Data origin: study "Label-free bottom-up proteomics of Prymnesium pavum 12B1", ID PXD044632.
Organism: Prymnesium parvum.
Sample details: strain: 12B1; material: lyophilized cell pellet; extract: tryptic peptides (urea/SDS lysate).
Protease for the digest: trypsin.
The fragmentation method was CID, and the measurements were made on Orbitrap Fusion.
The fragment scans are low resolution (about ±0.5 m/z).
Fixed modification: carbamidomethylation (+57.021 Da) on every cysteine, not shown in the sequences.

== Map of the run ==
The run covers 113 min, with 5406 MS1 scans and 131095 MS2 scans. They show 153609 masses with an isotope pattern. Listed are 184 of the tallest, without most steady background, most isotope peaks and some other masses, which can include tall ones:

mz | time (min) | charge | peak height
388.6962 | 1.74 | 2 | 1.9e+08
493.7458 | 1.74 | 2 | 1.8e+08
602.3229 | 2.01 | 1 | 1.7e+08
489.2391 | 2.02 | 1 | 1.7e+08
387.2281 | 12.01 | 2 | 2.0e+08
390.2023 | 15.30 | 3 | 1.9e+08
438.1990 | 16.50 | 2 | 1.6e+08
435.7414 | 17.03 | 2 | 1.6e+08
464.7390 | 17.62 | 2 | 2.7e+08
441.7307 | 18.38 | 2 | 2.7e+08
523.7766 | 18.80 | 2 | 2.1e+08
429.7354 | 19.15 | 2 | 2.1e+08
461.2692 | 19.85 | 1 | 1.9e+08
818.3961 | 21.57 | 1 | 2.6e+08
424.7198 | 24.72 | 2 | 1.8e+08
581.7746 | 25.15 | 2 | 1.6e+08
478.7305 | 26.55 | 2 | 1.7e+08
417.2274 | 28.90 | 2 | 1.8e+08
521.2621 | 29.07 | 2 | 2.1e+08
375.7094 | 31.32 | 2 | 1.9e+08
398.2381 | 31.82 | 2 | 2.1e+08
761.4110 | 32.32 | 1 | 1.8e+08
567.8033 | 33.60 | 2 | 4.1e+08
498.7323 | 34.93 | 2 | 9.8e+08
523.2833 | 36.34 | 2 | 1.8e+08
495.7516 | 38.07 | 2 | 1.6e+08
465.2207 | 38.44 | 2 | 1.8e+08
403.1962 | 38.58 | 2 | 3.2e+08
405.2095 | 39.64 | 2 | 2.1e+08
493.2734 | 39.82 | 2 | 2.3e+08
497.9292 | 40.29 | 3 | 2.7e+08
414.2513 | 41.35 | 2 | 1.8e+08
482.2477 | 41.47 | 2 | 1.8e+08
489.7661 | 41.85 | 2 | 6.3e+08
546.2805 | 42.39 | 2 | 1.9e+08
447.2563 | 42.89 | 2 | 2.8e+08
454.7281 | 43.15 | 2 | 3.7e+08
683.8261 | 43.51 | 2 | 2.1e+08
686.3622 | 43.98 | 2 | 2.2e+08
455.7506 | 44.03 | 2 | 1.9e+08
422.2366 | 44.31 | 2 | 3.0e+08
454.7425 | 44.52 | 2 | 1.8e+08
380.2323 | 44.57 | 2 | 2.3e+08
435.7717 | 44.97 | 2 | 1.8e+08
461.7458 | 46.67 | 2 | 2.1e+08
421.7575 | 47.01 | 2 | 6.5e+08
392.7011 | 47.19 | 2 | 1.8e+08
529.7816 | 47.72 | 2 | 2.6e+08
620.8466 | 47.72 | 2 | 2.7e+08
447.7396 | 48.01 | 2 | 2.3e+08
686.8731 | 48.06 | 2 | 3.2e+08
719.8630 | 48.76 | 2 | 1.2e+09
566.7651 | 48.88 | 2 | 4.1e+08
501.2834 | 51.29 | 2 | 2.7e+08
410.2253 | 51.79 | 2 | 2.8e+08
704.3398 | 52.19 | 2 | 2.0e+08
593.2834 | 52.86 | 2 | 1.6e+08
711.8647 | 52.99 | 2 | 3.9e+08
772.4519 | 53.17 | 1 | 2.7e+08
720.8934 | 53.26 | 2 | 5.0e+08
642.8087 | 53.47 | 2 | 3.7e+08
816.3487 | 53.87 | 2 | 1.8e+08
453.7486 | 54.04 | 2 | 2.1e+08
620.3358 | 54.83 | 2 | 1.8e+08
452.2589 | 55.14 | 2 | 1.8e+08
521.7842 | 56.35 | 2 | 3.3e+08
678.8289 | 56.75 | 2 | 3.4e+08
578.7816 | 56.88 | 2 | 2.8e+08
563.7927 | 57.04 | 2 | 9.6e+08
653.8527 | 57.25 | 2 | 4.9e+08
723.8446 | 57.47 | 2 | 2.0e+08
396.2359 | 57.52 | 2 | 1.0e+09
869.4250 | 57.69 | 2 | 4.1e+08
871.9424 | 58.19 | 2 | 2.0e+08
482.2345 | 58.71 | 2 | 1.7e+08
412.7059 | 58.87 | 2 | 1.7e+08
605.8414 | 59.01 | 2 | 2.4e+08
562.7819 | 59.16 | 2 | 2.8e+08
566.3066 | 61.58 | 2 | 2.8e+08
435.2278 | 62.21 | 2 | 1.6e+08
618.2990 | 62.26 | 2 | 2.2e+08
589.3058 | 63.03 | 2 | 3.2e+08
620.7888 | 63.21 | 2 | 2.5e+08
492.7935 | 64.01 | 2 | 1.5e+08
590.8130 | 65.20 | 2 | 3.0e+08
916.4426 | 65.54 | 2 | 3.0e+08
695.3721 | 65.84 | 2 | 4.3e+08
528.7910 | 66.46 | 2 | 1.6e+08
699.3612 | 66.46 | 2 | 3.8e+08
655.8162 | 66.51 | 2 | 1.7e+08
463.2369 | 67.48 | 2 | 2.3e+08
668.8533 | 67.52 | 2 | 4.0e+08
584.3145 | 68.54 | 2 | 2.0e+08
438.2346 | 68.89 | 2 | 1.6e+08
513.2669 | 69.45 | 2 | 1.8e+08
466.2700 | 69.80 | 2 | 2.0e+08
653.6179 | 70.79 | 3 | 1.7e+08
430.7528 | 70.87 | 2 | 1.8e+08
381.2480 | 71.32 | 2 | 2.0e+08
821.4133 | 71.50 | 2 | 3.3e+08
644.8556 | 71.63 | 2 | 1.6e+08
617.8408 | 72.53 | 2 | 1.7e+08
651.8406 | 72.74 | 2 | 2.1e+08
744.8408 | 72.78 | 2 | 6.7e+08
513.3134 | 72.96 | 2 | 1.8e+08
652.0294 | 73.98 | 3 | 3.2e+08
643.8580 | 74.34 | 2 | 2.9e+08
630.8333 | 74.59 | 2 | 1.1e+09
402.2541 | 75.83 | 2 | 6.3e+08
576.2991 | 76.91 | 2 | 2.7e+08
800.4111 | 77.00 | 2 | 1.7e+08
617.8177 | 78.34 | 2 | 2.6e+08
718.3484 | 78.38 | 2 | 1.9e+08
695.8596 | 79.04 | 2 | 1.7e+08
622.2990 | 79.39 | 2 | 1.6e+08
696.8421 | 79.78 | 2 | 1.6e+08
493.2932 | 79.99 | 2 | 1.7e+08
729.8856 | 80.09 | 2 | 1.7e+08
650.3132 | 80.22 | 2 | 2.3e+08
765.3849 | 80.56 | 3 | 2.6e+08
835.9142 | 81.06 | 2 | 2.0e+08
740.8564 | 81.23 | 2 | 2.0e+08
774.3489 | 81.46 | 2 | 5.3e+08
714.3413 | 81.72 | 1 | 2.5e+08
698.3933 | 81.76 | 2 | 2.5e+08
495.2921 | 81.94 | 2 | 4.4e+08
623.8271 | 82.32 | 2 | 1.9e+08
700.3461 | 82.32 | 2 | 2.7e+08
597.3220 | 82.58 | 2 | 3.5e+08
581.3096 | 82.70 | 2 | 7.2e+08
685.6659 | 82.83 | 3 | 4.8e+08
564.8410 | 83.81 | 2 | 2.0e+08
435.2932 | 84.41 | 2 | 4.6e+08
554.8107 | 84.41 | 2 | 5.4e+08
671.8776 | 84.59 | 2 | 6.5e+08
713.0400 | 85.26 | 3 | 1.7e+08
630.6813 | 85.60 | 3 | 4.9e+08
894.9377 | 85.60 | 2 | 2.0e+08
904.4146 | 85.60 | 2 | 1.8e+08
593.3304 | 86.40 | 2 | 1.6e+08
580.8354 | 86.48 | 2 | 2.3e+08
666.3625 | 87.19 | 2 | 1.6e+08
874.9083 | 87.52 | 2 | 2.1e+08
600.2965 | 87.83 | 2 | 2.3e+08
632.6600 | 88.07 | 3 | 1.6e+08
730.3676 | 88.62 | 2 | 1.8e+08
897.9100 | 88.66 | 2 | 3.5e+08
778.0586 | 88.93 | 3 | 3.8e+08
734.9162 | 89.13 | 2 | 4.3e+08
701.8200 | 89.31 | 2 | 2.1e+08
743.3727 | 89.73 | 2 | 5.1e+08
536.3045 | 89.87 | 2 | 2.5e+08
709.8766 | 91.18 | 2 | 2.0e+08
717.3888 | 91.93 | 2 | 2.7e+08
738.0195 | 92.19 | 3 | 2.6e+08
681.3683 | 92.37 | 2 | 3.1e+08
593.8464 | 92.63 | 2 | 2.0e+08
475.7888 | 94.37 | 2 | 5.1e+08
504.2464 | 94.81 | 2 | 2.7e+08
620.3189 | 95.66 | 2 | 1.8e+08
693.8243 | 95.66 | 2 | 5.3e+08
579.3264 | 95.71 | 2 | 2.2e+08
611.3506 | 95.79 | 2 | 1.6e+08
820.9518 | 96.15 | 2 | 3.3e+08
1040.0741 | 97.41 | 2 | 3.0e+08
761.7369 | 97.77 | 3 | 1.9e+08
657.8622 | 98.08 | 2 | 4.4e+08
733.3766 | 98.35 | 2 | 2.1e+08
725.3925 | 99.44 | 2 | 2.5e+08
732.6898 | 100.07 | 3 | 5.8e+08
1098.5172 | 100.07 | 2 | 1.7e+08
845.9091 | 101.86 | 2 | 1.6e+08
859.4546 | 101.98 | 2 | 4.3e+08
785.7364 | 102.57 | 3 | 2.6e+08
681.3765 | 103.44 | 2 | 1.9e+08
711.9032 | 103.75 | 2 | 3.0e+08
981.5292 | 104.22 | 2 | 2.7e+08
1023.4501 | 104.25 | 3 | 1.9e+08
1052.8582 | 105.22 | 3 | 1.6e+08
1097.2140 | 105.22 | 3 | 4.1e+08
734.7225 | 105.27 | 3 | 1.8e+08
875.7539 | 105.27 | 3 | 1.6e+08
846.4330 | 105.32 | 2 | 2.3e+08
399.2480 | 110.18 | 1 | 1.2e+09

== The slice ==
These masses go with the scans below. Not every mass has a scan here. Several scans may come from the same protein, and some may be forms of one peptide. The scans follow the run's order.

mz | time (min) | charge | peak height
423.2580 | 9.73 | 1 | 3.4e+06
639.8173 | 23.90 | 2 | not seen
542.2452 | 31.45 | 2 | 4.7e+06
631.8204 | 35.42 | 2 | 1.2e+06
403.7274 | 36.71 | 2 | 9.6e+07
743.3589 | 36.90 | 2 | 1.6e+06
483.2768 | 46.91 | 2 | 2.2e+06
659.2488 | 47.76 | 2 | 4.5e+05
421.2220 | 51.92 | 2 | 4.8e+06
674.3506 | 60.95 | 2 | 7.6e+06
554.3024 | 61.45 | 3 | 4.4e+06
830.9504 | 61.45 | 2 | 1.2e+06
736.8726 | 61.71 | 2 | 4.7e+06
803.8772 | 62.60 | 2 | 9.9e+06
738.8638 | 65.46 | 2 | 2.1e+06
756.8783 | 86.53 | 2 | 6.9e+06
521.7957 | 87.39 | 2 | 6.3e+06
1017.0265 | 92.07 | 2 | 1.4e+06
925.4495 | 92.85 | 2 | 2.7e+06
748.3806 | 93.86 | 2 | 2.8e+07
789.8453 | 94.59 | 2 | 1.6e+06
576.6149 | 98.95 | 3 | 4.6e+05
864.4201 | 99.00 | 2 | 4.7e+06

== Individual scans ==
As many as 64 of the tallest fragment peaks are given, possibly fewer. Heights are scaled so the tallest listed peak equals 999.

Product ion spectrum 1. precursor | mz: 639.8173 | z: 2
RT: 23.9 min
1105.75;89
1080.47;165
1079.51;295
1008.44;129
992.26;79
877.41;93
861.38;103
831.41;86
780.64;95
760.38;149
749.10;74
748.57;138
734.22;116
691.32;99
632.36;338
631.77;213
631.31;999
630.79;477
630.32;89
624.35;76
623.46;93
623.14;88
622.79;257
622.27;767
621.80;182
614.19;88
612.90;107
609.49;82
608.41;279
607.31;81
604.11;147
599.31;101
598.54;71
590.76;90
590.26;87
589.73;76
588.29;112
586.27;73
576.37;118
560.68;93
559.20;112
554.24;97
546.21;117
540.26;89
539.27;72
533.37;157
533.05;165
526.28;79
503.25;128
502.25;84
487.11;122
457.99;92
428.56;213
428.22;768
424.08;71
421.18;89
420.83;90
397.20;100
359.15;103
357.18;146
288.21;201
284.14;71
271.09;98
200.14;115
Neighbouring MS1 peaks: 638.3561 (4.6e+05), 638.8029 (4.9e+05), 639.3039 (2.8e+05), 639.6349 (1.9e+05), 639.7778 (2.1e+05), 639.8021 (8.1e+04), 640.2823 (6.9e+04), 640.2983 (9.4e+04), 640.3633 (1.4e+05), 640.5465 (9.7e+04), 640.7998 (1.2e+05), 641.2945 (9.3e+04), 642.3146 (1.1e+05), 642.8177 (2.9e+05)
Top hit: AQAM[+15.9949]LGTGPTTSK (prob. 99%)
Protein: EML-like second beta-propeller domain-containing protein (AB1Y20_022749, A0AB34JKH3)
Fragment annotation: [(200.14, "b2"), (271.09, "b3"), (503.25, "a5"), (533.05, "y5"), (540.26, "y11²⁺"), (588.29, "b6"), (590.26, "y6"), (630.79, "parent-H2O²⁺"), (691.32, "y7"), (861.38, "y9"), (1008.44, "y10"), (1079.51, "y11"), (1080.47, "y11 M+1")]

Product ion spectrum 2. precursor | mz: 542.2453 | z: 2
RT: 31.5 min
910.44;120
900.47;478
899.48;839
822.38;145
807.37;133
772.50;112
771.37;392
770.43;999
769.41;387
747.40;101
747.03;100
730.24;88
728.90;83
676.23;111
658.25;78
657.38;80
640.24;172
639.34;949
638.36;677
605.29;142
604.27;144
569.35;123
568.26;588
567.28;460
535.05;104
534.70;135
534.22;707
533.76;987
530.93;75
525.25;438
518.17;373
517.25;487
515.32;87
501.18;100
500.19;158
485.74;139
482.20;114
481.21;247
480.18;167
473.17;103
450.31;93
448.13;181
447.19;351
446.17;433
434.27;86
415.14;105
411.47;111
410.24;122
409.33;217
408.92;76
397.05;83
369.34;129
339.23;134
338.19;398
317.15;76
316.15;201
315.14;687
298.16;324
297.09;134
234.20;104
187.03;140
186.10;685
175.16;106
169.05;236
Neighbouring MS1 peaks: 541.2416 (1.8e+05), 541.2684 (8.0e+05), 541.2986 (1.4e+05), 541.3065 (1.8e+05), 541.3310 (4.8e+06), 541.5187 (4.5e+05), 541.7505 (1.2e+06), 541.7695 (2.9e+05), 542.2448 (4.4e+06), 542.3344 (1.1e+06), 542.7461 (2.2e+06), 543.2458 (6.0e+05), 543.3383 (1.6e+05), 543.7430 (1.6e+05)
Top hit: NAEMASAAYR (prob. 99%)
Protein: 14-3-3 domain-containing protein (AB1Y20_016960, A0AB34IBP5)
Fragment annotation: [(169.05, "b2-NH3"), (175.16, "y1"), (186.10, "b2"), (297.09, "b3-H2O"), (298.16, "b3-NH3"), (315.14, "b3"), (338.19, "y2"), (409.33, "y3"), (446.17, "b4"), (480.18, "y4"), (500.19, "b5-NH3"), (517.25, "b5"), (534.22, "parent-NH3²⁺"), (567.28, "y5"), (604.27, "b6"), (638.36, "y6"), (657.38, "b7-H2O"), (769.41, "y7")]

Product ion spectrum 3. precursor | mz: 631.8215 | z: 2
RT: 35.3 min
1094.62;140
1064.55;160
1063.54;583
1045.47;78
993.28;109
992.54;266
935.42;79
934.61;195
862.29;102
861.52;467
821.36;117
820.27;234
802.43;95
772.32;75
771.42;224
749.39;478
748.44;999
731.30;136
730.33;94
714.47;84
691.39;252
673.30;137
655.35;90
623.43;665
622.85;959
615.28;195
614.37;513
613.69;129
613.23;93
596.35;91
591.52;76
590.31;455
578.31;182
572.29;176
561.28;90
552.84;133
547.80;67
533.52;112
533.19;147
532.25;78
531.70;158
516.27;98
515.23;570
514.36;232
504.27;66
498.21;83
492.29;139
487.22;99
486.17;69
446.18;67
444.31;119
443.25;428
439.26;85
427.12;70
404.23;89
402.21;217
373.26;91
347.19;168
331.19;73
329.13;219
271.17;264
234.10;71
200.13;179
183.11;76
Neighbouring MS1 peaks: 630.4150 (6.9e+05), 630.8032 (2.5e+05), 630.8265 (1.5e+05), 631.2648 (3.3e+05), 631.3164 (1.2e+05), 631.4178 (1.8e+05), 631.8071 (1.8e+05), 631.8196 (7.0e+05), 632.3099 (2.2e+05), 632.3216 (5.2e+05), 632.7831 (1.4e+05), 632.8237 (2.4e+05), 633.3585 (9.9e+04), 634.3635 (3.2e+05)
Relative to scan 1, the neutral mass is about 15.99 Da lighter. The peaks in common include that scan's b2, b3, y5, y6, y7 and y9. Moved by the same mass, divided by the ion's charge: that scan's b6 to 572.29, y10 to 992.54, y11 to 1063.54, y11²⁺ to 532.25.
Top hit: AQAMLGTGPTTSK (prob. 99%)
Protein: EML-like second beta-propeller domain-containing protein (AB1Y20_022749, A0AB34JKH3)
Fragment annotation: [(183.11, "b2-NH3"), (200.13, "b2"), (234.10, "y2"), (271.17, "b3"), (402.21, "b4"), (487.22, "a5"), (498.21, "b5-NH3"), (515.23, "b5"), (532.25, "y11²⁺"), (533.19, "y5"), (572.29, "b6"), (590.31, "y6"), (596.35, "y12²⁺"), (622.85, "parent-H2O²⁺"), (655.35, "b7-H2O"), (673.30, "b7"), (691.39, "y7"), (730.33, "b8"), (748.44, "y8"), (749.39, "y8 M+1"), (861.52, "y9"), (992.54, "y10"), (1045.47, "y11-H2O"), (1063.54, "y11"), (1064.55, "y11 M+1")]

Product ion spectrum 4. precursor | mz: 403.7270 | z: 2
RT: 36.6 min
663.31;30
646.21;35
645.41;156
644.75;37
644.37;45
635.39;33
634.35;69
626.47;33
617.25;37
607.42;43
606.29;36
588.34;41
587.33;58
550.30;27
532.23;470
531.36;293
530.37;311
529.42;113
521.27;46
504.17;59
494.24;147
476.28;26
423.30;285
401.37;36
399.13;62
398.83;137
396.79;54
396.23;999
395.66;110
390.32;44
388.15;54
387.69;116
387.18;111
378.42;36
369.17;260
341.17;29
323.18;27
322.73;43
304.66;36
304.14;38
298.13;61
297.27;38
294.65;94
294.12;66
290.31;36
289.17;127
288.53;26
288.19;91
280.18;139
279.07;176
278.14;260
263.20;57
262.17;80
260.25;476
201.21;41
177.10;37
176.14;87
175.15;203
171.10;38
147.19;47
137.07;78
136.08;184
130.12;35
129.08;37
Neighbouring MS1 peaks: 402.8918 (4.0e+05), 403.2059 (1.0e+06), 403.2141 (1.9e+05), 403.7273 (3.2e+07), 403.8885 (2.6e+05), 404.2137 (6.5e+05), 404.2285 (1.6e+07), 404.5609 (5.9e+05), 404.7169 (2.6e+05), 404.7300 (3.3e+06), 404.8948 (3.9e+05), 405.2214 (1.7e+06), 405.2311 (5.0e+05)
Top hit: no confident match

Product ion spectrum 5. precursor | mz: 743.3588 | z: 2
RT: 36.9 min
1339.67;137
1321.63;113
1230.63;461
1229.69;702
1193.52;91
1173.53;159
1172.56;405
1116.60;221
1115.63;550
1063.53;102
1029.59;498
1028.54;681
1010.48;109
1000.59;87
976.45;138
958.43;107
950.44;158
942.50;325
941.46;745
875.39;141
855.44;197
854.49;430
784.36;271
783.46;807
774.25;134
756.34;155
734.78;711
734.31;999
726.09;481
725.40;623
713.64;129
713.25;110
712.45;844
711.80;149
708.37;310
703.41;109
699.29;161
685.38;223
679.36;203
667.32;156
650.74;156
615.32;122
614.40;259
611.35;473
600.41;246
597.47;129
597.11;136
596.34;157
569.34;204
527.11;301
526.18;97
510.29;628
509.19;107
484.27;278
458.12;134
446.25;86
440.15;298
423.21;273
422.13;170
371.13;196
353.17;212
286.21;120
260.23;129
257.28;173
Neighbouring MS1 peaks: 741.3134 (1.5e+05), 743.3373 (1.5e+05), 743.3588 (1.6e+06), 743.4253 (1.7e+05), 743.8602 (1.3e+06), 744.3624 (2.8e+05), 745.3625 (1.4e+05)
Top hit: AGGAGGSSSAATTSYIK (prob. 99%)
Protein: Uncharacterized protein (AB1Y20_001203, A0AB34KAE5)
Fragment annotation: [(257.28, "b4"), (260.23, "y2"), (286.21, "a5"), (353.17, "b6-H2O"), (371.13, "b6"), (423.21, "y3"), (440.15, "b7-H2O"), (458.12, "b7"), (510.29, "y4"), (611.35, "y5"), (650.74, "y14²⁺"), (679.36, "y15²⁺"), (685.38, "b10-H2O"), (703.41, "b10"), (712.45, "y6"), (713.25, "y6 M+1"), (734.31, "parent-H2O²⁺"), (756.34, "b11-H2O"), (774.25, "b11"), (783.46, "y7"), (784.36, "y7 M+1"), (854.49, "y8"), (855.44, "y8 M+1"), (875.39, "b12"), (941.46, "y9"), (942.50, "y9 M+1"), (958.43, "b13-H2O"), (976.45, "b13"), (1010.48, "y10-H2O"), (1028.54, "y10"), (1029.59, "y10 M+1"), (1063.53, "b14"), (1115.63, "y11"), (1116.60, "y11 M+1"), (1172.56, "y12"), (1173.53, "y12 M+1"), (1229.69, "y13"), (1230.63, "y13 M+1"), (1321.63, "b16-H2O"), (1339.67, "b16")]

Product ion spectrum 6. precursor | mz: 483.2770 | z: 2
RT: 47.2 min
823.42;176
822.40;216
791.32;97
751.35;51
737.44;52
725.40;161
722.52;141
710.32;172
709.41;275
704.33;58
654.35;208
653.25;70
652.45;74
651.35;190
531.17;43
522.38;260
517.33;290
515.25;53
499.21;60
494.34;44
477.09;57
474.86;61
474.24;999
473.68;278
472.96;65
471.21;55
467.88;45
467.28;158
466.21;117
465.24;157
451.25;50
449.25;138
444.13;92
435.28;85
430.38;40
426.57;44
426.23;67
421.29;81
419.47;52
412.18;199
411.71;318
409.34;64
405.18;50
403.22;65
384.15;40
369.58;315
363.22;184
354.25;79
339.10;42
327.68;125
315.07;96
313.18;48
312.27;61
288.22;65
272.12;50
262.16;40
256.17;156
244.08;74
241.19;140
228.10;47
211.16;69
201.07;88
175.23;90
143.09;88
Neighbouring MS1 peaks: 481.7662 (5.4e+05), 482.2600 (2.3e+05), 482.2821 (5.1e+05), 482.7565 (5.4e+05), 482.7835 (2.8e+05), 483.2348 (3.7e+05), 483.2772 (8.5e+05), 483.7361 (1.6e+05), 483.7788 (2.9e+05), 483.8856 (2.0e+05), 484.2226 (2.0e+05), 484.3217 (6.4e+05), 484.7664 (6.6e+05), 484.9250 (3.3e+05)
Top hit: ISSRSFLR (prob. 99%)
Protein: Magnesium transporter (AB1Y20_022396, A0AB34JGZ1)
Fragment annotation: [(175.23, "y1"), (201.07, "b2"), (426.23, "b4-H2O"), (435.28, "y3"), (444.13, "b4"), (474.24, "parent-H2O²⁺"), (522.38, "y4"), (531.17, "b5"), (791.32, "b7")]

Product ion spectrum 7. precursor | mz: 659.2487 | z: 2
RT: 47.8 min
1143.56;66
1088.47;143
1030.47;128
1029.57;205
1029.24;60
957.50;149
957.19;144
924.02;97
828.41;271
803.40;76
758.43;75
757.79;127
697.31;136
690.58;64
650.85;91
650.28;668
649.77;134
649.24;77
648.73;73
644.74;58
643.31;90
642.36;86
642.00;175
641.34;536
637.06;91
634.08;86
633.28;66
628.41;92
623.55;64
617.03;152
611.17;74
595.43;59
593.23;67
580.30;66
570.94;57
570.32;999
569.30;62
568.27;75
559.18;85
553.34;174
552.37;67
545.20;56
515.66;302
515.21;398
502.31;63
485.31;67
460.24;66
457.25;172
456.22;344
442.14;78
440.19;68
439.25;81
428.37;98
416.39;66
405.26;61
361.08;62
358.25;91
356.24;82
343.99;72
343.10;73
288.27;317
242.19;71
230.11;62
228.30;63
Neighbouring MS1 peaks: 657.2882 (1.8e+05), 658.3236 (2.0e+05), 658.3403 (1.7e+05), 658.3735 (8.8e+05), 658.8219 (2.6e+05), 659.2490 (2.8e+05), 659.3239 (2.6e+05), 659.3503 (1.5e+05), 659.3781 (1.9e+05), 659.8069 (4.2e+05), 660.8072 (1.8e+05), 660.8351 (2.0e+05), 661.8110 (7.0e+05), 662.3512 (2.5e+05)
Top hit: NDMEMEYEEK (prob. 99%)
Protein: EML-like second beta-propeller domain-containing protein (AB1Y20_022749, A0AB34JKH3)
Fragment annotation: [(230.11, "b2"), (343.10, "b3-H2O"), (361.08, "b3"), (405.26, "y3"), (568.27, "y4"), (650.28, "parent-H2O²⁺"), (697.31, "y5"), (828.41, "y6"), (957.50, "y7"), (1088.47, "y8")]

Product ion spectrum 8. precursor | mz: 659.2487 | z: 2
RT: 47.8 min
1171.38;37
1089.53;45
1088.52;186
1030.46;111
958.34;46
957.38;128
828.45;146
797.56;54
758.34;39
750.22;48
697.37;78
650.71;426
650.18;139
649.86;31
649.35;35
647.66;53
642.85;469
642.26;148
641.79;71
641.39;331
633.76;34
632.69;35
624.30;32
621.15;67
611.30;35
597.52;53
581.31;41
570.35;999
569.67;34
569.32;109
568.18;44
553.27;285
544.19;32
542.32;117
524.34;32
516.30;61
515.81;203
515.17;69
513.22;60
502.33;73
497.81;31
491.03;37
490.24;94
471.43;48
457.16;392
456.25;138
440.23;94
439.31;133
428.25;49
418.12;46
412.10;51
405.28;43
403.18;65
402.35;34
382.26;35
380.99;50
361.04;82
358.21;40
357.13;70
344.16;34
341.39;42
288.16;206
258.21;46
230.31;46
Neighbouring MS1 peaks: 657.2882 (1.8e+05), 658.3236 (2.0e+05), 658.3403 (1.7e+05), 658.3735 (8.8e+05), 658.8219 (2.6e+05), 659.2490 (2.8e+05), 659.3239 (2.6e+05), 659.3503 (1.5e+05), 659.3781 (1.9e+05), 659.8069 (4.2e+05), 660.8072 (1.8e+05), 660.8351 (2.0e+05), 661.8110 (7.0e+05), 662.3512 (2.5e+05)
Same precursor as scan 7 and at about the same time. Recurring here: that scan's b3, y3, y4, y5, y6, y7 and y8.
Top hit: NDMEMEYEEK (prob. 99%)
Protein: EML-like second beta-propeller domain-containing protein (AB1Y20_022749, A0AB34JKH3)
Fragment annotation: [(258.21, "y2-H2O"), (344.16, "b3-NH3"), (361.04, "b3"), (405.28, "y3"), (490.24, "b4"), (568.18, "y4"), (621.15, "b5"), (650.71, "parent-H2O²⁺"), (697.37, "y5"), (750.22, "b6"), (828.45, "y6"), (957.38, "y7"), (958.34, "y7 M+1"), (1088.52, "y8"), (1089.53, "y8 M+1"), (1171.38, "b9")]

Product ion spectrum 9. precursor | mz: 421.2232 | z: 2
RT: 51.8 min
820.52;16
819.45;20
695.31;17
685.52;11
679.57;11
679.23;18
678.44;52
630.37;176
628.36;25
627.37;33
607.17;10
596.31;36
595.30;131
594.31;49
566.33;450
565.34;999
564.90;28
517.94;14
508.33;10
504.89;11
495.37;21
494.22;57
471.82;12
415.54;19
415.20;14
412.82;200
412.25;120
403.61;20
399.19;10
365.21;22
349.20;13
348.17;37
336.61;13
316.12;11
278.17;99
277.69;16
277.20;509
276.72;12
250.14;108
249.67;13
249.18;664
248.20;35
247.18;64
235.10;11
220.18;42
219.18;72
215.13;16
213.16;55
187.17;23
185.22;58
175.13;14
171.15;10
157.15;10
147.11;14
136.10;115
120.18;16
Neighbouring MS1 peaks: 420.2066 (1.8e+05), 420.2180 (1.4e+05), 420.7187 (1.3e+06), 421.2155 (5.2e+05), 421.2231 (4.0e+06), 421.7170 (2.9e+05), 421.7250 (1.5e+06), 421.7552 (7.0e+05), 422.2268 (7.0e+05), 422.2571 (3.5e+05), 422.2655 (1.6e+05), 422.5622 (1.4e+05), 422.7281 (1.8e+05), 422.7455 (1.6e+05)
Top hit: YLAEFAK (prob. 60%)
Protein: 14-3-3 domain-containing protein (AB1Y20_016960, A0AB34IBP5), if the peptide is right
Fragment annotation: [(249.18, "a2"), (277.20, "b2"), (365.21, "y3"), (412.25, "parent-H2O²⁺"), (494.22, "y4"), (495.37, "y4 M+1"), (565.34, "y5"), (566.33, "y5 M+1"), (678.44, "y6")]

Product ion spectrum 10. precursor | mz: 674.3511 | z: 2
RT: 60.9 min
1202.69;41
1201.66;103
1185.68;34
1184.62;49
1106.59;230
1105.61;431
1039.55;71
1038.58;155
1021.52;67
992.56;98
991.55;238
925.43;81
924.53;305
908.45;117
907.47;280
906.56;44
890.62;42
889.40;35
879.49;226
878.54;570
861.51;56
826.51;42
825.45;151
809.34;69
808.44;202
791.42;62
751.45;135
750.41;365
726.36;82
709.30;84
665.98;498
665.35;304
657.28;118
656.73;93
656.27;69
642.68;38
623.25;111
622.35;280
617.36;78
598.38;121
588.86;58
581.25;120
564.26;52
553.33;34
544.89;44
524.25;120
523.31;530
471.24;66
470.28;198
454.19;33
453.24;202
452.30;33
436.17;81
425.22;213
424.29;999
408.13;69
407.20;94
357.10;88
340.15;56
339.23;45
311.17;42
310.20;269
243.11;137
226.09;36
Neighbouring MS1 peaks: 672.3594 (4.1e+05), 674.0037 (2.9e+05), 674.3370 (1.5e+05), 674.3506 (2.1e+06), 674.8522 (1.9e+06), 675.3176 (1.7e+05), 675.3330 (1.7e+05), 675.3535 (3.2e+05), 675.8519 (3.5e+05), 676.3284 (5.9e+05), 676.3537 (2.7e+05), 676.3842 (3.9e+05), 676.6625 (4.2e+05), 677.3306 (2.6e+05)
Top hit: NGANLQQVVNYK (prob. 99%)
Protein: 14-3-3 domain-containing protein (AB1Y20_016960, A0AB34IBP5)
Fragment annotation: [(226.09, "b3-NH3"), (243.11, "b3"), (310.20, "y2"), (339.23, "b4-H2O"), (340.15, "b4-NH3"), (357.10, "b4"), (407.20, "y3-NH3"), (424.29, "y3"), (425.22, "y3 M+1"), (452.30, "b5-H2O"), (453.24, "b5-NH3"), (454.19, "b5-NH3 M+1"), (470.28, "b5"), (471.24, "b5 M+1"), (523.31, "y4"), (524.25, "y4 M+1"), (553.33, "y9²⁺"), (581.25, "b6-NH3"), (588.86, "y10²⁺"), (598.38, "b6"), (617.36, "y11²⁺"), (622.35, "y5"), (623.25, "y5 M+1"), (665.35, "parent-H2O²⁺"), (709.30, "b7-NH3"), (726.36, "b7"), (750.41, "y6"), (751.45, "y6 M+1"), (808.44, "b8-NH3"), (809.34, "b8-NH3 M+1"), (825.45, "b8"), (826.51, "b8 M+1"), (861.51, "y7-NH3"), (878.54, "y7"), (879.49, "y7 M+1"), (906.56, "b9-H2O"), (907.47, "b9-NH3"), (908.45, "b9-NH3 M+1"), (924.53, "b9"), (925.43, "b9 M+1"), (991.55, "y8"), (992.56, "y8 M+1"), (1021.52, "b10-NH3"), (1038.58, "b10"), (1039.55, "b10 M+1"), (1105.61, "y9"), (1106.59, "y9 M+1"), (1184.62, "b11-NH3"), (1185.68, "b11-NH3 M+1"), (1201.66, "b11"), (1202.69, "b11 M+1")]

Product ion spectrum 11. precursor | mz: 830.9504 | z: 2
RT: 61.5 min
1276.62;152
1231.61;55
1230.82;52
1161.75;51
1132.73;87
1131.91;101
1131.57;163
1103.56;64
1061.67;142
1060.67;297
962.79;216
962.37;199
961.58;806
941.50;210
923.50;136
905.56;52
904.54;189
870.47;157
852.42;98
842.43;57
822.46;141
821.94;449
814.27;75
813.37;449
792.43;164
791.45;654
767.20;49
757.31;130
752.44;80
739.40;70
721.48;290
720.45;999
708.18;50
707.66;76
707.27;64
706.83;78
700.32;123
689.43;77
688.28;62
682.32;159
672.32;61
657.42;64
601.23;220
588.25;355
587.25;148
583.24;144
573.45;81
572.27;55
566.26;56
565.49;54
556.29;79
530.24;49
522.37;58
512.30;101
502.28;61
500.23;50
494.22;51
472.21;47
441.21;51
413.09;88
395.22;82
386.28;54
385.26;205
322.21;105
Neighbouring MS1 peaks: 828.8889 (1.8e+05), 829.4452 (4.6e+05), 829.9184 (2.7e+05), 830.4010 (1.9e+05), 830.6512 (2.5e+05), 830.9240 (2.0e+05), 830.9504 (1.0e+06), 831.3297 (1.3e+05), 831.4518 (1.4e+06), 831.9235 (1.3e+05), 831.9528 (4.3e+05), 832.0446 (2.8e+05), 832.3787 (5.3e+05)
Top hit: EATEVAVGLAPTHPIR (prob. 99%)
Protein: 14-3-3 domain-containing protein (AB1Y20_016960, A0AB34IBP5)
Fragment annotation: [(385.26, "y3"), (386.28, "y3 M+1"), (413.09, "b4-H2O"), (502.28, "a5"), (512.30, "b5-H2O"), (522.37, "y4"), (530.24, "b5"), (566.26, "y11²⁺"), (583.24, "b6-H2O"), (601.23, "b6"), (672.32, "a7"), (682.32, "b7-H2O"), (700.32, "b7"), (720.45, "y6"), (721.48, "y6 M+1"), (739.40, "b8-H2O"), (757.31, "b8"), (791.45, "y7"), (792.43, "y7 M+1"), (821.94, "parent-H2O²⁺"), (842.43, "a9"), (852.42, "b9-H2O"), (870.47, "b9"), (904.54, "y8"), (905.56, "y8 M+1"), (923.50, "b10-H2O"), (941.50, "b10"), (961.58, "y9"), (1060.67, "y10"), (1061.67, "y10 M+1"), (1131.57, "y11"), (1230.82, "y12"), (1276.62, "b13")]

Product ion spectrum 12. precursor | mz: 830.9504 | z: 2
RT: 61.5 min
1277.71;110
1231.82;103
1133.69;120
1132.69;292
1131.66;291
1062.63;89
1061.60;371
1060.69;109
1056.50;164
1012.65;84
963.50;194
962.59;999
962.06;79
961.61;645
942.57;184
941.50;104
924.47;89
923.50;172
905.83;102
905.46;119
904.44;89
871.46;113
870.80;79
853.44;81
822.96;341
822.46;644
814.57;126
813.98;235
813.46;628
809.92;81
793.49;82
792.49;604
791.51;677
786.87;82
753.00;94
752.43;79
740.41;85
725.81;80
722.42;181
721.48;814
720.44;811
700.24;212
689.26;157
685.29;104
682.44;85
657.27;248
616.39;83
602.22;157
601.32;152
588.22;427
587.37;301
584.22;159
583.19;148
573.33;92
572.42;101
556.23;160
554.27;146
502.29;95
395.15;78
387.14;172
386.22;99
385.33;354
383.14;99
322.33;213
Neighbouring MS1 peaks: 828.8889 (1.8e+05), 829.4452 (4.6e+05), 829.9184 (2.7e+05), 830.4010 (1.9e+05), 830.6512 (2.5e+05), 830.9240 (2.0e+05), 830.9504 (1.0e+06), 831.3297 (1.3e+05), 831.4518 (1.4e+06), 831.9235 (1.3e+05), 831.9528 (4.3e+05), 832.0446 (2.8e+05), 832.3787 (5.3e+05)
Same precursor as scan 11 and at about the same time. The peaks in common include that scan's b10, y3, y6, y7, y8, y9, y10 and y11.
Top hit: EATEVAVGLAPTHPIR (prob. 90%)
Protein: 14-3-3 domain-containing protein (AB1Y20_016960, A0AB34IBP5)
Fragment annotation: [(385.33, "y3"), (386.22, "y3 M+1"), (502.29, "a5"), (601.32, "b6"), (682.44, "b7-H2O"), (700.24, "b7"), (720.44, "y6"), (791.51, "y7"), (904.44, "y8"), (923.50, "b10-H2O"), (924.47, "b10-H2O M+1"), (941.50, "b10"), (961.61, "y9"), (1060.69, "y10"), (1131.66, "y11")]

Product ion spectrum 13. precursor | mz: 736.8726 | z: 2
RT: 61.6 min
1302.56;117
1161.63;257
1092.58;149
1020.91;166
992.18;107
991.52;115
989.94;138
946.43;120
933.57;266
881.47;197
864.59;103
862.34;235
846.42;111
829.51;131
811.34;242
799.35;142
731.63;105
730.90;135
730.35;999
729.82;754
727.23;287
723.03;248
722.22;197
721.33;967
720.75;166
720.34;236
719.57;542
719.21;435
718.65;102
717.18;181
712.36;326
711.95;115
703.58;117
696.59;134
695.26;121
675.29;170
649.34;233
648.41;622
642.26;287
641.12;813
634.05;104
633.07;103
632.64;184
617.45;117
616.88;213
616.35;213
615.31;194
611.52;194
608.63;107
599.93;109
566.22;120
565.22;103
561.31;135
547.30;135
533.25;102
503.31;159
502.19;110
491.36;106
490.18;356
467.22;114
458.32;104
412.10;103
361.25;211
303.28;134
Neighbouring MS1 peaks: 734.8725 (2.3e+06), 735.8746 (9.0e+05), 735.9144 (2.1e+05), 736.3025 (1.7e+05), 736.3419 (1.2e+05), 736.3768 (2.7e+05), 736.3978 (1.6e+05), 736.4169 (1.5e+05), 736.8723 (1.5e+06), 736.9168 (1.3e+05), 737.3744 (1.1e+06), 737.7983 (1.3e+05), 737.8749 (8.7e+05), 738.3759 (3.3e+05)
Top hit: no reliable match

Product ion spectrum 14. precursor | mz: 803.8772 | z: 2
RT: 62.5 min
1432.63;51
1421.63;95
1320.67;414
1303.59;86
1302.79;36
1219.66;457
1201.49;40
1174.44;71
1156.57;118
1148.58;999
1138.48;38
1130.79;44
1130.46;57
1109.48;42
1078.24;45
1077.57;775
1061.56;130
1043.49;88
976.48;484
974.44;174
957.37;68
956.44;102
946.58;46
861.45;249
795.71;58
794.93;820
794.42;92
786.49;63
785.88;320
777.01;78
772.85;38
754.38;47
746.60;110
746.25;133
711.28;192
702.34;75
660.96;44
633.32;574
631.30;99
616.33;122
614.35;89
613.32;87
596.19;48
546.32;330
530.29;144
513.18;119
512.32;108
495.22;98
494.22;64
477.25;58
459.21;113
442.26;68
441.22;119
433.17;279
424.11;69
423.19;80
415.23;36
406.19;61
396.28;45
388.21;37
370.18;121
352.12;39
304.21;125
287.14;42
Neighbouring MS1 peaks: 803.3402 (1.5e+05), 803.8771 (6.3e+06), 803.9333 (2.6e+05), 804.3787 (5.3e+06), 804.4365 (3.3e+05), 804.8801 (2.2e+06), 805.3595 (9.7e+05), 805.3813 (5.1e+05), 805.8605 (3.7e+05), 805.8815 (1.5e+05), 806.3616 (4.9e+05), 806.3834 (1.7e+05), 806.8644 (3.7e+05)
Top hit: NATTAATDDLSLEER (prob. 99%)
Protein: 14-3-3 domain-containing protein (AB1Y20_016960, A0AB34IBP5)
Fragment annotation: [(304.21, "y2"), (370.18, "b4-H2O"), (388.21, "b4"), (415.23, "y3-H2O"), (433.17, "y3"), (441.22, "b5-H2O"), (459.21, "b5"), (512.32, "b6-H2O"), (513.18, "b6-NH3"), (530.29, "b6"), (546.32, "y4"), (613.32, "b7-H2O"), (614.35, "b7-NH3"), (616.33, "y5-NH3"), (631.30, "b7"), (633.32, "y5"), (660.96, "y12²⁺"), (702.34, "y13-H2O²⁺"), (711.28, "y13²⁺"), (746.25, "b8 or y6"), (794.93, "parent-H2O²⁺"), (861.45, "y7"), (946.58, "a10"), (956.44, "b10-H2O"), (974.44, "b10"), (976.48, "y8"), (1043.49, "b11-H2O"), (1061.56, "b11"), (1077.57, "y9"), (1148.58, "y10"), (1156.57, "b12-H2O"), (1219.66, "y11"), (1302.79, "y12-H2O"), (1303.59, "b13"), (1320.67, "y12"), (1421.63, "y13"), (1432.63, "b14")]

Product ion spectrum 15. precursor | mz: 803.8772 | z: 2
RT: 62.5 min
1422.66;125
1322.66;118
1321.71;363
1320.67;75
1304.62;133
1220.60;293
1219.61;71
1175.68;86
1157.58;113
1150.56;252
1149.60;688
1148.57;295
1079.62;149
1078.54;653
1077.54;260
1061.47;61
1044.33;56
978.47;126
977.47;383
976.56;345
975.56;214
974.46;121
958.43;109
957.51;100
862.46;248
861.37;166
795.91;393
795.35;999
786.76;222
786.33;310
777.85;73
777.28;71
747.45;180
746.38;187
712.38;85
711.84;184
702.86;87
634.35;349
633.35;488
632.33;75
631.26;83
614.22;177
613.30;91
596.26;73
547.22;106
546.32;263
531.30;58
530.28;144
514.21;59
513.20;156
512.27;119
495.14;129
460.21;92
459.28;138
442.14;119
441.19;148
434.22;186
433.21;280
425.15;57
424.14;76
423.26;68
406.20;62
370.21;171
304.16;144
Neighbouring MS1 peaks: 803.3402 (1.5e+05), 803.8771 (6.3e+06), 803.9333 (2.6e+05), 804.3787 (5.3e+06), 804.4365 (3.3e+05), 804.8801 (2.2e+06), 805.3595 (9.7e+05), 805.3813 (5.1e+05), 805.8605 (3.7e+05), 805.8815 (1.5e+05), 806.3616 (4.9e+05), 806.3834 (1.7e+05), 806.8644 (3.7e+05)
The same precursor as scan 14 and at about the same time. Shared peaks include that scan's y3, y4, y5, y8, y9, y10, y11 and y12.
Top hit: NATTAATDDLSLEER (prob. 99%)
Protein: 14-3-3 domain-containing protein (AB1Y20_016960, A0AB34IBP5)
Fragment annotation: [(304.16, "y2"), (370.21, "b4-H2O"), (433.21, "y3"), (441.19, "b5-H2O"), (459.28, "b5"), (512.27, "b6-H2O"), (513.20, "b6-NH3"), (514.21, "b6-NH3 M+1"), (530.28, "b6"), (531.30, "b6 M+1"), (546.32, "y4"), (547.22, "y4 M+1"), (613.30, "b7-H2O"), (614.22, "b7-NH3"), (631.26, "b7"), (633.35, "y5"), (711.84, "y13²⁺"), (746.38, "b8 or y6"), (795.35, "parent-H2O²⁺"), (861.37, "b9 or y7"), (957.51, "b10-NH3"), (958.43, "y8-H2O"), (974.46, "b10"), (976.56, "y8"), (1044.33, "b11-NH3"), (1061.47, "b11"), (1077.54, "y9"), (1148.57, "y10"), (1157.58, "b12-NH3"), (1219.61, "y11"), (1320.67, "y12")]

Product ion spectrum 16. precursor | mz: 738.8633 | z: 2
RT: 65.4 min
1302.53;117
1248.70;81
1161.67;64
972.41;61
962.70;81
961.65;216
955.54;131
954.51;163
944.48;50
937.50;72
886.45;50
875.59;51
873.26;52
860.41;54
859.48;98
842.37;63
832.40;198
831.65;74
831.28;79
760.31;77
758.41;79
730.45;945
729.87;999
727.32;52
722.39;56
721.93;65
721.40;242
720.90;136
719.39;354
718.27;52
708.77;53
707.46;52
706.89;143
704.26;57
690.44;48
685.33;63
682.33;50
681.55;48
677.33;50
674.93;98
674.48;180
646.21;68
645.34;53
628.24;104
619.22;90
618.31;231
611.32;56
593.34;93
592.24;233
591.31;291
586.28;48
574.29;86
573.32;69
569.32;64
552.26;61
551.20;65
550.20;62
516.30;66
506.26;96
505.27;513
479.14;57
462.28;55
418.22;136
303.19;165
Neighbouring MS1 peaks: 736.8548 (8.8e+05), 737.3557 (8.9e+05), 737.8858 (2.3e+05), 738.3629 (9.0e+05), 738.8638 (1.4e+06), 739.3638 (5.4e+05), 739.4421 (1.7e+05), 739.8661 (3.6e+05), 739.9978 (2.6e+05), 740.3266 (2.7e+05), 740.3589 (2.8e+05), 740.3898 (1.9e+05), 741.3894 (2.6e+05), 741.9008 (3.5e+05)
Top hit: NNSSLELTISDQR (prob. 99%)
Protein: EML-like second beta-propeller domain-containing protein (AB1Y20_022749, A0AB34JKH3)
Fragment annotation: [(303.19, "y2"), (418.22, "y3"), (505.27, "y4"), (506.26, "y4 M+1"), (516.30, "b5"), (618.31, "y5"), (619.22, "y5 M+1"), (628.24, "b6-NH3"), (645.34, "b6"), (719.39, "y6"), (729.87, "parent-H2O²⁺"), (758.41, "b7"), (832.40, "y7"), (842.37, "b8-NH3"), (859.48, "b8"), (860.41, "b8 M+1"), (954.51, "b9-H2O"), (961.65, "y8"), (962.70, "y8 M+1"), (972.41, "b9"), (1161.67, "y10"), (1248.70, "y11"), (1302.53, "b12")]

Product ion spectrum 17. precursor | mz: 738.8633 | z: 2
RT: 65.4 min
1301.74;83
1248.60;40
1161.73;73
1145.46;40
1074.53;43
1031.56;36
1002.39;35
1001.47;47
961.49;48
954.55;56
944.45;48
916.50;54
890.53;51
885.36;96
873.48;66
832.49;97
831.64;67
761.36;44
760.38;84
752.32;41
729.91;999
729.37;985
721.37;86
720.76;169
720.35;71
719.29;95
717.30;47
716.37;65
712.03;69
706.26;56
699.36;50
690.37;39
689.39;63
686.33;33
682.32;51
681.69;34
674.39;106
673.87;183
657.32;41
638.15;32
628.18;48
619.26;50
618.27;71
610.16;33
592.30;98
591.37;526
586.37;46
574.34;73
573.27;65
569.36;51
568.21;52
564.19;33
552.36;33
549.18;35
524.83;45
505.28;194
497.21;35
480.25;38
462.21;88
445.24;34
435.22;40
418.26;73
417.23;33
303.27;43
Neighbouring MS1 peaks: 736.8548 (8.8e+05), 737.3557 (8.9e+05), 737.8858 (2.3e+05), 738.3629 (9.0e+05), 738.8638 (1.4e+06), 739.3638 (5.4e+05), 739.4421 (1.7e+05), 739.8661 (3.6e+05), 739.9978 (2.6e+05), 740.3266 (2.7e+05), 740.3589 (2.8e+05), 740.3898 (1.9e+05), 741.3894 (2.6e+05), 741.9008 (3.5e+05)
Same precursor as scan 16 and at about the same time. Recurring here: that scan's y3, y4, y5, y6, y7, y8, y10 and y11.
Top hit: NNSSLELTISDQR (prob. 99%)
Protein: EML-like second beta-propeller domain-containing protein (AB1Y20_022749, A0AB34JKH3)
Fragment annotation: [(303.27, "y2"), (418.26, "y3"), (505.28, "y4"), (618.27, "y5"), (719.29, "y6"), (729.91, "parent-H2O²⁺"), (832.49, "y7"), (954.55, "b9-H2O"), (961.49, "y8"), (1031.56, "a10"), (1074.53, "y9"), (1161.73, "y10"), (1248.60, "y11")]

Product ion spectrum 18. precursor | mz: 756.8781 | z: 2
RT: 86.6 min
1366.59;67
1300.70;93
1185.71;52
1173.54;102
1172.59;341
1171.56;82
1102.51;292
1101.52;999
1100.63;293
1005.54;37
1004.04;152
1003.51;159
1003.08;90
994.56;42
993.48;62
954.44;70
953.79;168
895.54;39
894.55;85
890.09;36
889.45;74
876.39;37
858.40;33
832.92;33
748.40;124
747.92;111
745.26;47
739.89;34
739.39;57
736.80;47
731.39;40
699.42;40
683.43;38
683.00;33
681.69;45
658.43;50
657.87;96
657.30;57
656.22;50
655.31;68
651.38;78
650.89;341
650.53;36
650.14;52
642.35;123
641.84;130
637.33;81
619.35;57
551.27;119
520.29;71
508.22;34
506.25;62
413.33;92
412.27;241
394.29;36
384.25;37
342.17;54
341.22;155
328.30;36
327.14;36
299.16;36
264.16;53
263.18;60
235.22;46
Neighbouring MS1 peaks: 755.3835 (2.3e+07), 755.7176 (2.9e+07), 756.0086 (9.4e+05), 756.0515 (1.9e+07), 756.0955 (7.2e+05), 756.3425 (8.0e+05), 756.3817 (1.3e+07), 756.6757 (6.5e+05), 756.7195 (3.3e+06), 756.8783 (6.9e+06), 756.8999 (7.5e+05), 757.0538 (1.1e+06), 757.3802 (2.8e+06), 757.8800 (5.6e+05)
Top hit: LVQAPN[+0.9840]SFFM[+15.9949]DVK (prob. 85%)
Protein: 40S ribosomal protein S27 (AB1Y20_008434, A0AB34IT54)
Fragment annotation: [(341.22, "b3"), (384.25, "a4"), (394.29, "b4-H2O"), (412.27, "b4"), (413.33, "b4 M+1"), (508.22, "y4"), (551.27, "y9²⁺"), (637.33, "y5-H2O"), (641.84, "y11-H2O²⁺"), (650.89, "y11²⁺"), (655.31, "y5"), (683.43, "a7"), (747.92, "parent-H2O²⁺"), (858.40, "b8"), (889.45, "y7"), (1005.54, "b9"), (1101.52, "y9"), (1102.51, "y9 M+1"), (1172.59, "y10"), (1173.54, "y10 M+1"), (1300.70, "y11"), (1366.59, "b12")]

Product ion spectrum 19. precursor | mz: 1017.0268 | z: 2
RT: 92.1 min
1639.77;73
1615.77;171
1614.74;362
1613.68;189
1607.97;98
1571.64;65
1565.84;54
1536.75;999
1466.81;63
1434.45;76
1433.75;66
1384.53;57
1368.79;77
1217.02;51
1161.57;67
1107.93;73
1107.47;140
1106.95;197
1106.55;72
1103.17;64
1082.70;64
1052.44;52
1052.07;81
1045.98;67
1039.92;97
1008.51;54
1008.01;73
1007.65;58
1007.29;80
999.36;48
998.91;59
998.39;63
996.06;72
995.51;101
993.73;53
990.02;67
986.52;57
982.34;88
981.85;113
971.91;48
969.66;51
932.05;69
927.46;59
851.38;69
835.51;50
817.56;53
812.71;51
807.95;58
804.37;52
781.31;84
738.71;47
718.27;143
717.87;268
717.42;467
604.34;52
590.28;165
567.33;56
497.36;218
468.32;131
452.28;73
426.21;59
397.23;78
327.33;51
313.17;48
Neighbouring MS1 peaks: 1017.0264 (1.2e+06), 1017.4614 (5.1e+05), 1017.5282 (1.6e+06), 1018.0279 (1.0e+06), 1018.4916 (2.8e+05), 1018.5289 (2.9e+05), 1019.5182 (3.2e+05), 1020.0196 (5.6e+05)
Top hit: AVLAAAPADGNSIDSIVAYSK (prob. 99%)
Protein: EML-like second beta-propeller domain-containing protein (AB1Y20_022749, A0AB34JKH3)
Fragment annotation: [(327.33, "a4"), (397.23, "y3"), (426.21, "b5"), (468.32, "y4"), (497.36, "b6"), (567.33, "y5"), (804.37, "y16²⁺"), (932.05, "y19²⁺"), (981.85, "y20²⁺"), (995.51, "y9"), (1082.70, "y10"), (1368.79, "y13"), (1466.81, "b16"), (1536.75, "y15"), (1565.84, "b17"), (1607.97, "y16")]

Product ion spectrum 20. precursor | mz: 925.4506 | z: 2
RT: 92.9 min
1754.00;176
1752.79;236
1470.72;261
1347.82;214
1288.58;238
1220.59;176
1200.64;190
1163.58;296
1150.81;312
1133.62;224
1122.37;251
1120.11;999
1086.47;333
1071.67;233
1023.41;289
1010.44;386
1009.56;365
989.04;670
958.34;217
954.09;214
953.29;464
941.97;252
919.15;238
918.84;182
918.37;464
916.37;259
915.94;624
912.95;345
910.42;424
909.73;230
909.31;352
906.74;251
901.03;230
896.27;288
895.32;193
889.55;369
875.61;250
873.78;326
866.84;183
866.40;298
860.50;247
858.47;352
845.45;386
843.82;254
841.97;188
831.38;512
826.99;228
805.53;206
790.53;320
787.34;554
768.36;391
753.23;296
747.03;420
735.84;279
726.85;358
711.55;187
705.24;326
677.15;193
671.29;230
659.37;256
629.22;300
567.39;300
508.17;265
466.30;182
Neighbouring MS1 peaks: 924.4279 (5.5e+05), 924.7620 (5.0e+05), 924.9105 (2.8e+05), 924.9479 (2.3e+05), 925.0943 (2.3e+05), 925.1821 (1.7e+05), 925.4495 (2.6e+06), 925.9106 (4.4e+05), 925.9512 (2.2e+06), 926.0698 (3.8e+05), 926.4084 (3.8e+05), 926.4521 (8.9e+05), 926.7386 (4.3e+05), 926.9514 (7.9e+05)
Top hit: unassigned

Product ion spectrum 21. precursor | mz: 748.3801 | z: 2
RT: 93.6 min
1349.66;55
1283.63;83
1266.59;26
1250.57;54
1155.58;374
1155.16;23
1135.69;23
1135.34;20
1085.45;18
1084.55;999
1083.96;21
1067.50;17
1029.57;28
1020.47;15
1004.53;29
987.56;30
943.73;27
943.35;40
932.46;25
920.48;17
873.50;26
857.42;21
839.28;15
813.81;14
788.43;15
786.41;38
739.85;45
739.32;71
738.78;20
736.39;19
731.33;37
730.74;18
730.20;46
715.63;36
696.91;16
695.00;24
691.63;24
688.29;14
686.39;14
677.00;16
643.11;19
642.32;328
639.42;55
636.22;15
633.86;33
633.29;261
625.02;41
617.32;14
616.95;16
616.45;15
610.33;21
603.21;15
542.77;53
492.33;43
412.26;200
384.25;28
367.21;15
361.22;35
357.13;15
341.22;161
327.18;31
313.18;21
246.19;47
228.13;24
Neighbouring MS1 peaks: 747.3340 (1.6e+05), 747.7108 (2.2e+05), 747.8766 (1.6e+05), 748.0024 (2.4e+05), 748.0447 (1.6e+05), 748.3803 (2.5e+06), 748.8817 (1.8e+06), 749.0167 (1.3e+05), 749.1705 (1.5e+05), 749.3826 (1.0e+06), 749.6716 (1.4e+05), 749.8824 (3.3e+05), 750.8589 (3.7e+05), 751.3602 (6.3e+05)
Relative to scan 18, this peptide measures about 17.00 Da lighter. Recurring here: that scan's b3 and b4. Moved by the same mass, divided by the ion's charge: that scan's b12 to 1349.66, y9 to 1084.55, y9²⁺ to 542.77, y10 to 1155.58, y11 to 1283.63.
Top hit: LVQAPNSFFMDVK (prob. 99%)
Protein: 40S ribosomal protein S27 (AB1Y20_008434, A0AB34IT54)
Fragment annotation: [(228.13, "y2-H2O"), (246.19, "y2"), (313.18, "a3"), (341.22, "b3"), (361.22, "y3"), (384.25, "a4"), (412.26, "b4"), (542.77, "y9²⁺"), (633.29, "y11-H2O²⁺"), (639.42, "y5"), (642.32, "y11²⁺"), (786.41, "y6"), (857.42, "b8"), (873.50, "y7"), (1004.53, "b9"), (1084.55, "y9"), (1085.45, "y9 M+1"), (1135.69, "b10"), (1155.58, "y10"), (1250.57, "b11"), (1266.59, "y11-NH3"), (1283.63, "y11"), (1349.66, "b12")]

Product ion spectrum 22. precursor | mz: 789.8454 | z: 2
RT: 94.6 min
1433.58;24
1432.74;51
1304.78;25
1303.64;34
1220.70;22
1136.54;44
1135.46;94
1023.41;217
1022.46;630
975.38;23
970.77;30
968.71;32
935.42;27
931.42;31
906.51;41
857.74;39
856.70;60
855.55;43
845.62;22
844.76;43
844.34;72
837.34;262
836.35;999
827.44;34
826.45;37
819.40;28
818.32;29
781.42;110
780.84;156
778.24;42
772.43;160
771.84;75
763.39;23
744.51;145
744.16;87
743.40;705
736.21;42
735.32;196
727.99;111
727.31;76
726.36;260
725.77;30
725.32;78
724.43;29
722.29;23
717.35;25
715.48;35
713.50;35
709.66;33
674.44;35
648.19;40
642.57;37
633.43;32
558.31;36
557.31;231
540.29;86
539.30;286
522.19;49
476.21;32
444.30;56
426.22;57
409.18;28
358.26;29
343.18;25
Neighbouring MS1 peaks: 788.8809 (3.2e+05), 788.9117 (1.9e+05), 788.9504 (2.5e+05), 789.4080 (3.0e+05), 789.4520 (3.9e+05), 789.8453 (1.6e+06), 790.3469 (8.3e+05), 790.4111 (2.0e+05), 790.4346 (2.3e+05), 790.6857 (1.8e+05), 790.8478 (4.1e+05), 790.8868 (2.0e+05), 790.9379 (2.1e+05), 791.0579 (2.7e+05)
Top hit: DNLTLWTSDEQEQ (prob. 99%)
Protein: 14-3-3 domain-containing protein (AB1Y20_016960, A0AB34IBP5)
Fragment annotation: [(343.18, "b3"), (426.22, "b4-H2O"), (444.30, "b4"), (539.30, "b5-H2O"), (557.31, "b5"), (558.31, "b5 M+1"), (648.19, "y5"), (717.35, "y6-H2O"), (725.32, "b6-H2O"), (726.36, "b6-NH3"), (727.31, "b6-NH3 M+1"), (735.32, "y6"), (736.21, "y6 M+1"), (743.40, "b6"), (780.84, "parent-H2O²⁺"), (818.32, "y7-H2O"), (826.45, "b7-H2O"), (836.35, "y7"), (837.34, "y7 M+1"), (844.34, "b7"), (931.42, "b8"), (1022.46, "y8"), (1023.41, "y8 M+1"), (1135.46, "y9"), (1136.54, "y9 M+1"), (1303.64, "b11"), (1304.78, "b11 M+1"), (1432.74, "b12"), (1433.58, "b12 M+1")]

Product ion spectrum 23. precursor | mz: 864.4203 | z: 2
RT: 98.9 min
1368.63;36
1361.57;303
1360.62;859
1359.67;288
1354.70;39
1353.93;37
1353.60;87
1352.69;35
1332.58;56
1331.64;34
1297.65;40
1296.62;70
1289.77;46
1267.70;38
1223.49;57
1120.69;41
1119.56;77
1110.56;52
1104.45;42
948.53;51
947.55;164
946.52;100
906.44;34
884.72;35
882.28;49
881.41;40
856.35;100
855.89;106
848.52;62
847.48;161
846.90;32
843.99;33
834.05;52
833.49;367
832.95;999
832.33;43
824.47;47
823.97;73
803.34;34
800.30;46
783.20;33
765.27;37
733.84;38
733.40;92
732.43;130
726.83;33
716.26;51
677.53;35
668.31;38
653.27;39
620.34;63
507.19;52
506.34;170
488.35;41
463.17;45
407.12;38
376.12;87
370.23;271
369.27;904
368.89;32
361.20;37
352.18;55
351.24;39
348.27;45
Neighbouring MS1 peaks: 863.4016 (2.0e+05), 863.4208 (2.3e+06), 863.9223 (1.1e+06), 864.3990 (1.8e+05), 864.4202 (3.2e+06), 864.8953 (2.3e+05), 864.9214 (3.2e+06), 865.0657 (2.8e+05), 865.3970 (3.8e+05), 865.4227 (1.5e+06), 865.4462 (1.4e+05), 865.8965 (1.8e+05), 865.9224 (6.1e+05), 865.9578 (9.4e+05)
Top hit: [+42.0106]-SFVSM[+15.9949]GDVDLLHPPR (prob. 99%)
Protein: 40S ribosomal protein S27 (AB1Y20_008434, A0AB34IT54)
Fragment annotation: [(348.27, "a3"), (351.24, "y3-H2O"), (352.18, "y3-NH3"), (369.27, "y3"), (370.23, "y3 M+1"), (376.12, "b3"), (463.17, "b4"), (488.35, "y4-H2O"), (506.34, "y4"), (507.19, "y4 M+1"), (732.43, "y6"), (847.48, "y7"), (848.52, "y7 M+1"), (856.35, "parent-NH3²⁺"), (881.41, "b8"), (946.52, "y8"), (1331.64, "a12"), (1352.69, "y12"), (1359.67, "b12")]

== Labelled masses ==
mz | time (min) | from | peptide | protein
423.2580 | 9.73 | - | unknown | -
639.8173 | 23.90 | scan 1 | AQAM[+15.9949]LGTGPTTSK | EML-like second beta-propeller domain-containing protein (A0AB34JKH3)
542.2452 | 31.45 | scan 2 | NAEMASAAYR | 14-3-3 domain-containing protein (A0AB34IBP5)
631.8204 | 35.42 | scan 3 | AQAMLGTGPTTSK | EML-like second beta-propeller domain-containing protein (A0AB34JKH3)
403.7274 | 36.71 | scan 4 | unknown | -
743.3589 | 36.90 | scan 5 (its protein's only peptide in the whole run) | AGGAGGSSSAATTSYIK | Uncharacterized protein (A0AB34KAE5) (rests on one peptide)
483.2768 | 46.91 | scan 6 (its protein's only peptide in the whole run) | ISSRSFLR | Magnesium transporter (A0AB34JGZ1) (rests on one peptide)
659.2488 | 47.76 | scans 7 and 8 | NDMEMEYEEK | EML-like second beta-propeller domain-containing protein (A0AB34JKH3)
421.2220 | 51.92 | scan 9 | YLAEFAK (uncertain) | 14-3-3 domain-containing protein (A0AB34IBP5), if the peptide is right
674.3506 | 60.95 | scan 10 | NGANLQQVVNYK | 14-3-3 domain-containing protein (A0AB34IBP5)
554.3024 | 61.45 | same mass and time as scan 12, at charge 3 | EATEVAVGLAPTHPIR | 14-3-3 domain-containing protein (A0AB34IBP5)
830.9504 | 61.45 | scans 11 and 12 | EATEVAVGLAPTHPIR | 14-3-3 domain-containing protein (A0AB34IBP5)
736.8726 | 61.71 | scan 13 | unknown | -
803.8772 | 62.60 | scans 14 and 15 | NATTAATDDLSLEER | 14-3-3 domain-containing protein (A0AB34IBP5)
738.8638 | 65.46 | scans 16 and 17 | NNSSLELTISDQR | EML-like second beta-propeller domain-containing protein (A0AB34JKH3)
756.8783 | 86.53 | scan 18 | LVQAPN[+0.9840]SFFM[+15.9949]DVK | 40S ribosomal protein S27 (A0AB34IT54)
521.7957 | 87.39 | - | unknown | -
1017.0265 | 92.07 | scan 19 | AVLAAAPADGNSIDSIVAYSK | EML-like second beta-propeller domain-containing protein (A0AB34JKH3)
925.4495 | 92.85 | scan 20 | unknown | -
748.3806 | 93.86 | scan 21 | LVQAPNSFFMDVK | 40S ribosomal protein S27 (A0AB34IT54)
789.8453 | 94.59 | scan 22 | DNLTLWTSDEQEQ | 14-3-3 domain-containing protein (A0AB34IBP5)
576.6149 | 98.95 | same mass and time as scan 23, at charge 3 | [+42.0106]-SFVSM[+15.9949]GDVDLLHPPR | 40S ribosomal protein S27 (A0AB34IT54)
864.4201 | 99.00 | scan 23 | [+42.0106]-SFVSM[+15.9949]GDVDLLHPPR | 40S ribosomal protein S27 (A0AB34IT54)

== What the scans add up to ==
- Scans 1, 3, 7, 8, 16, 17 and 19: 4 peptides of EML-like second beta-propeller domain-containing protein (AB1Y20_022749, A0AB34JKH3). These scans cover residues 235-255, 708-717, 966-978 and 1110-1122 of its 1183 residues.
- Scans 2, 10, 11, 12, 14, 15 and 22: 5 peptides of 14-3-3 domain-containing protein (AB1Y20_016960, A0AB34IBP5). These scans cover residues 32-46, 78-89, 147-172 and 228-240 of its 240 residues. Scan 9 may belong here too.
- Scans 18, 21 and 23: 2 peptides of 40S ribosomal protein S27 (AB1Y20_008434, A0AB34IT54). These scans cover residues 2-16 and 28-40 of its 88 residues.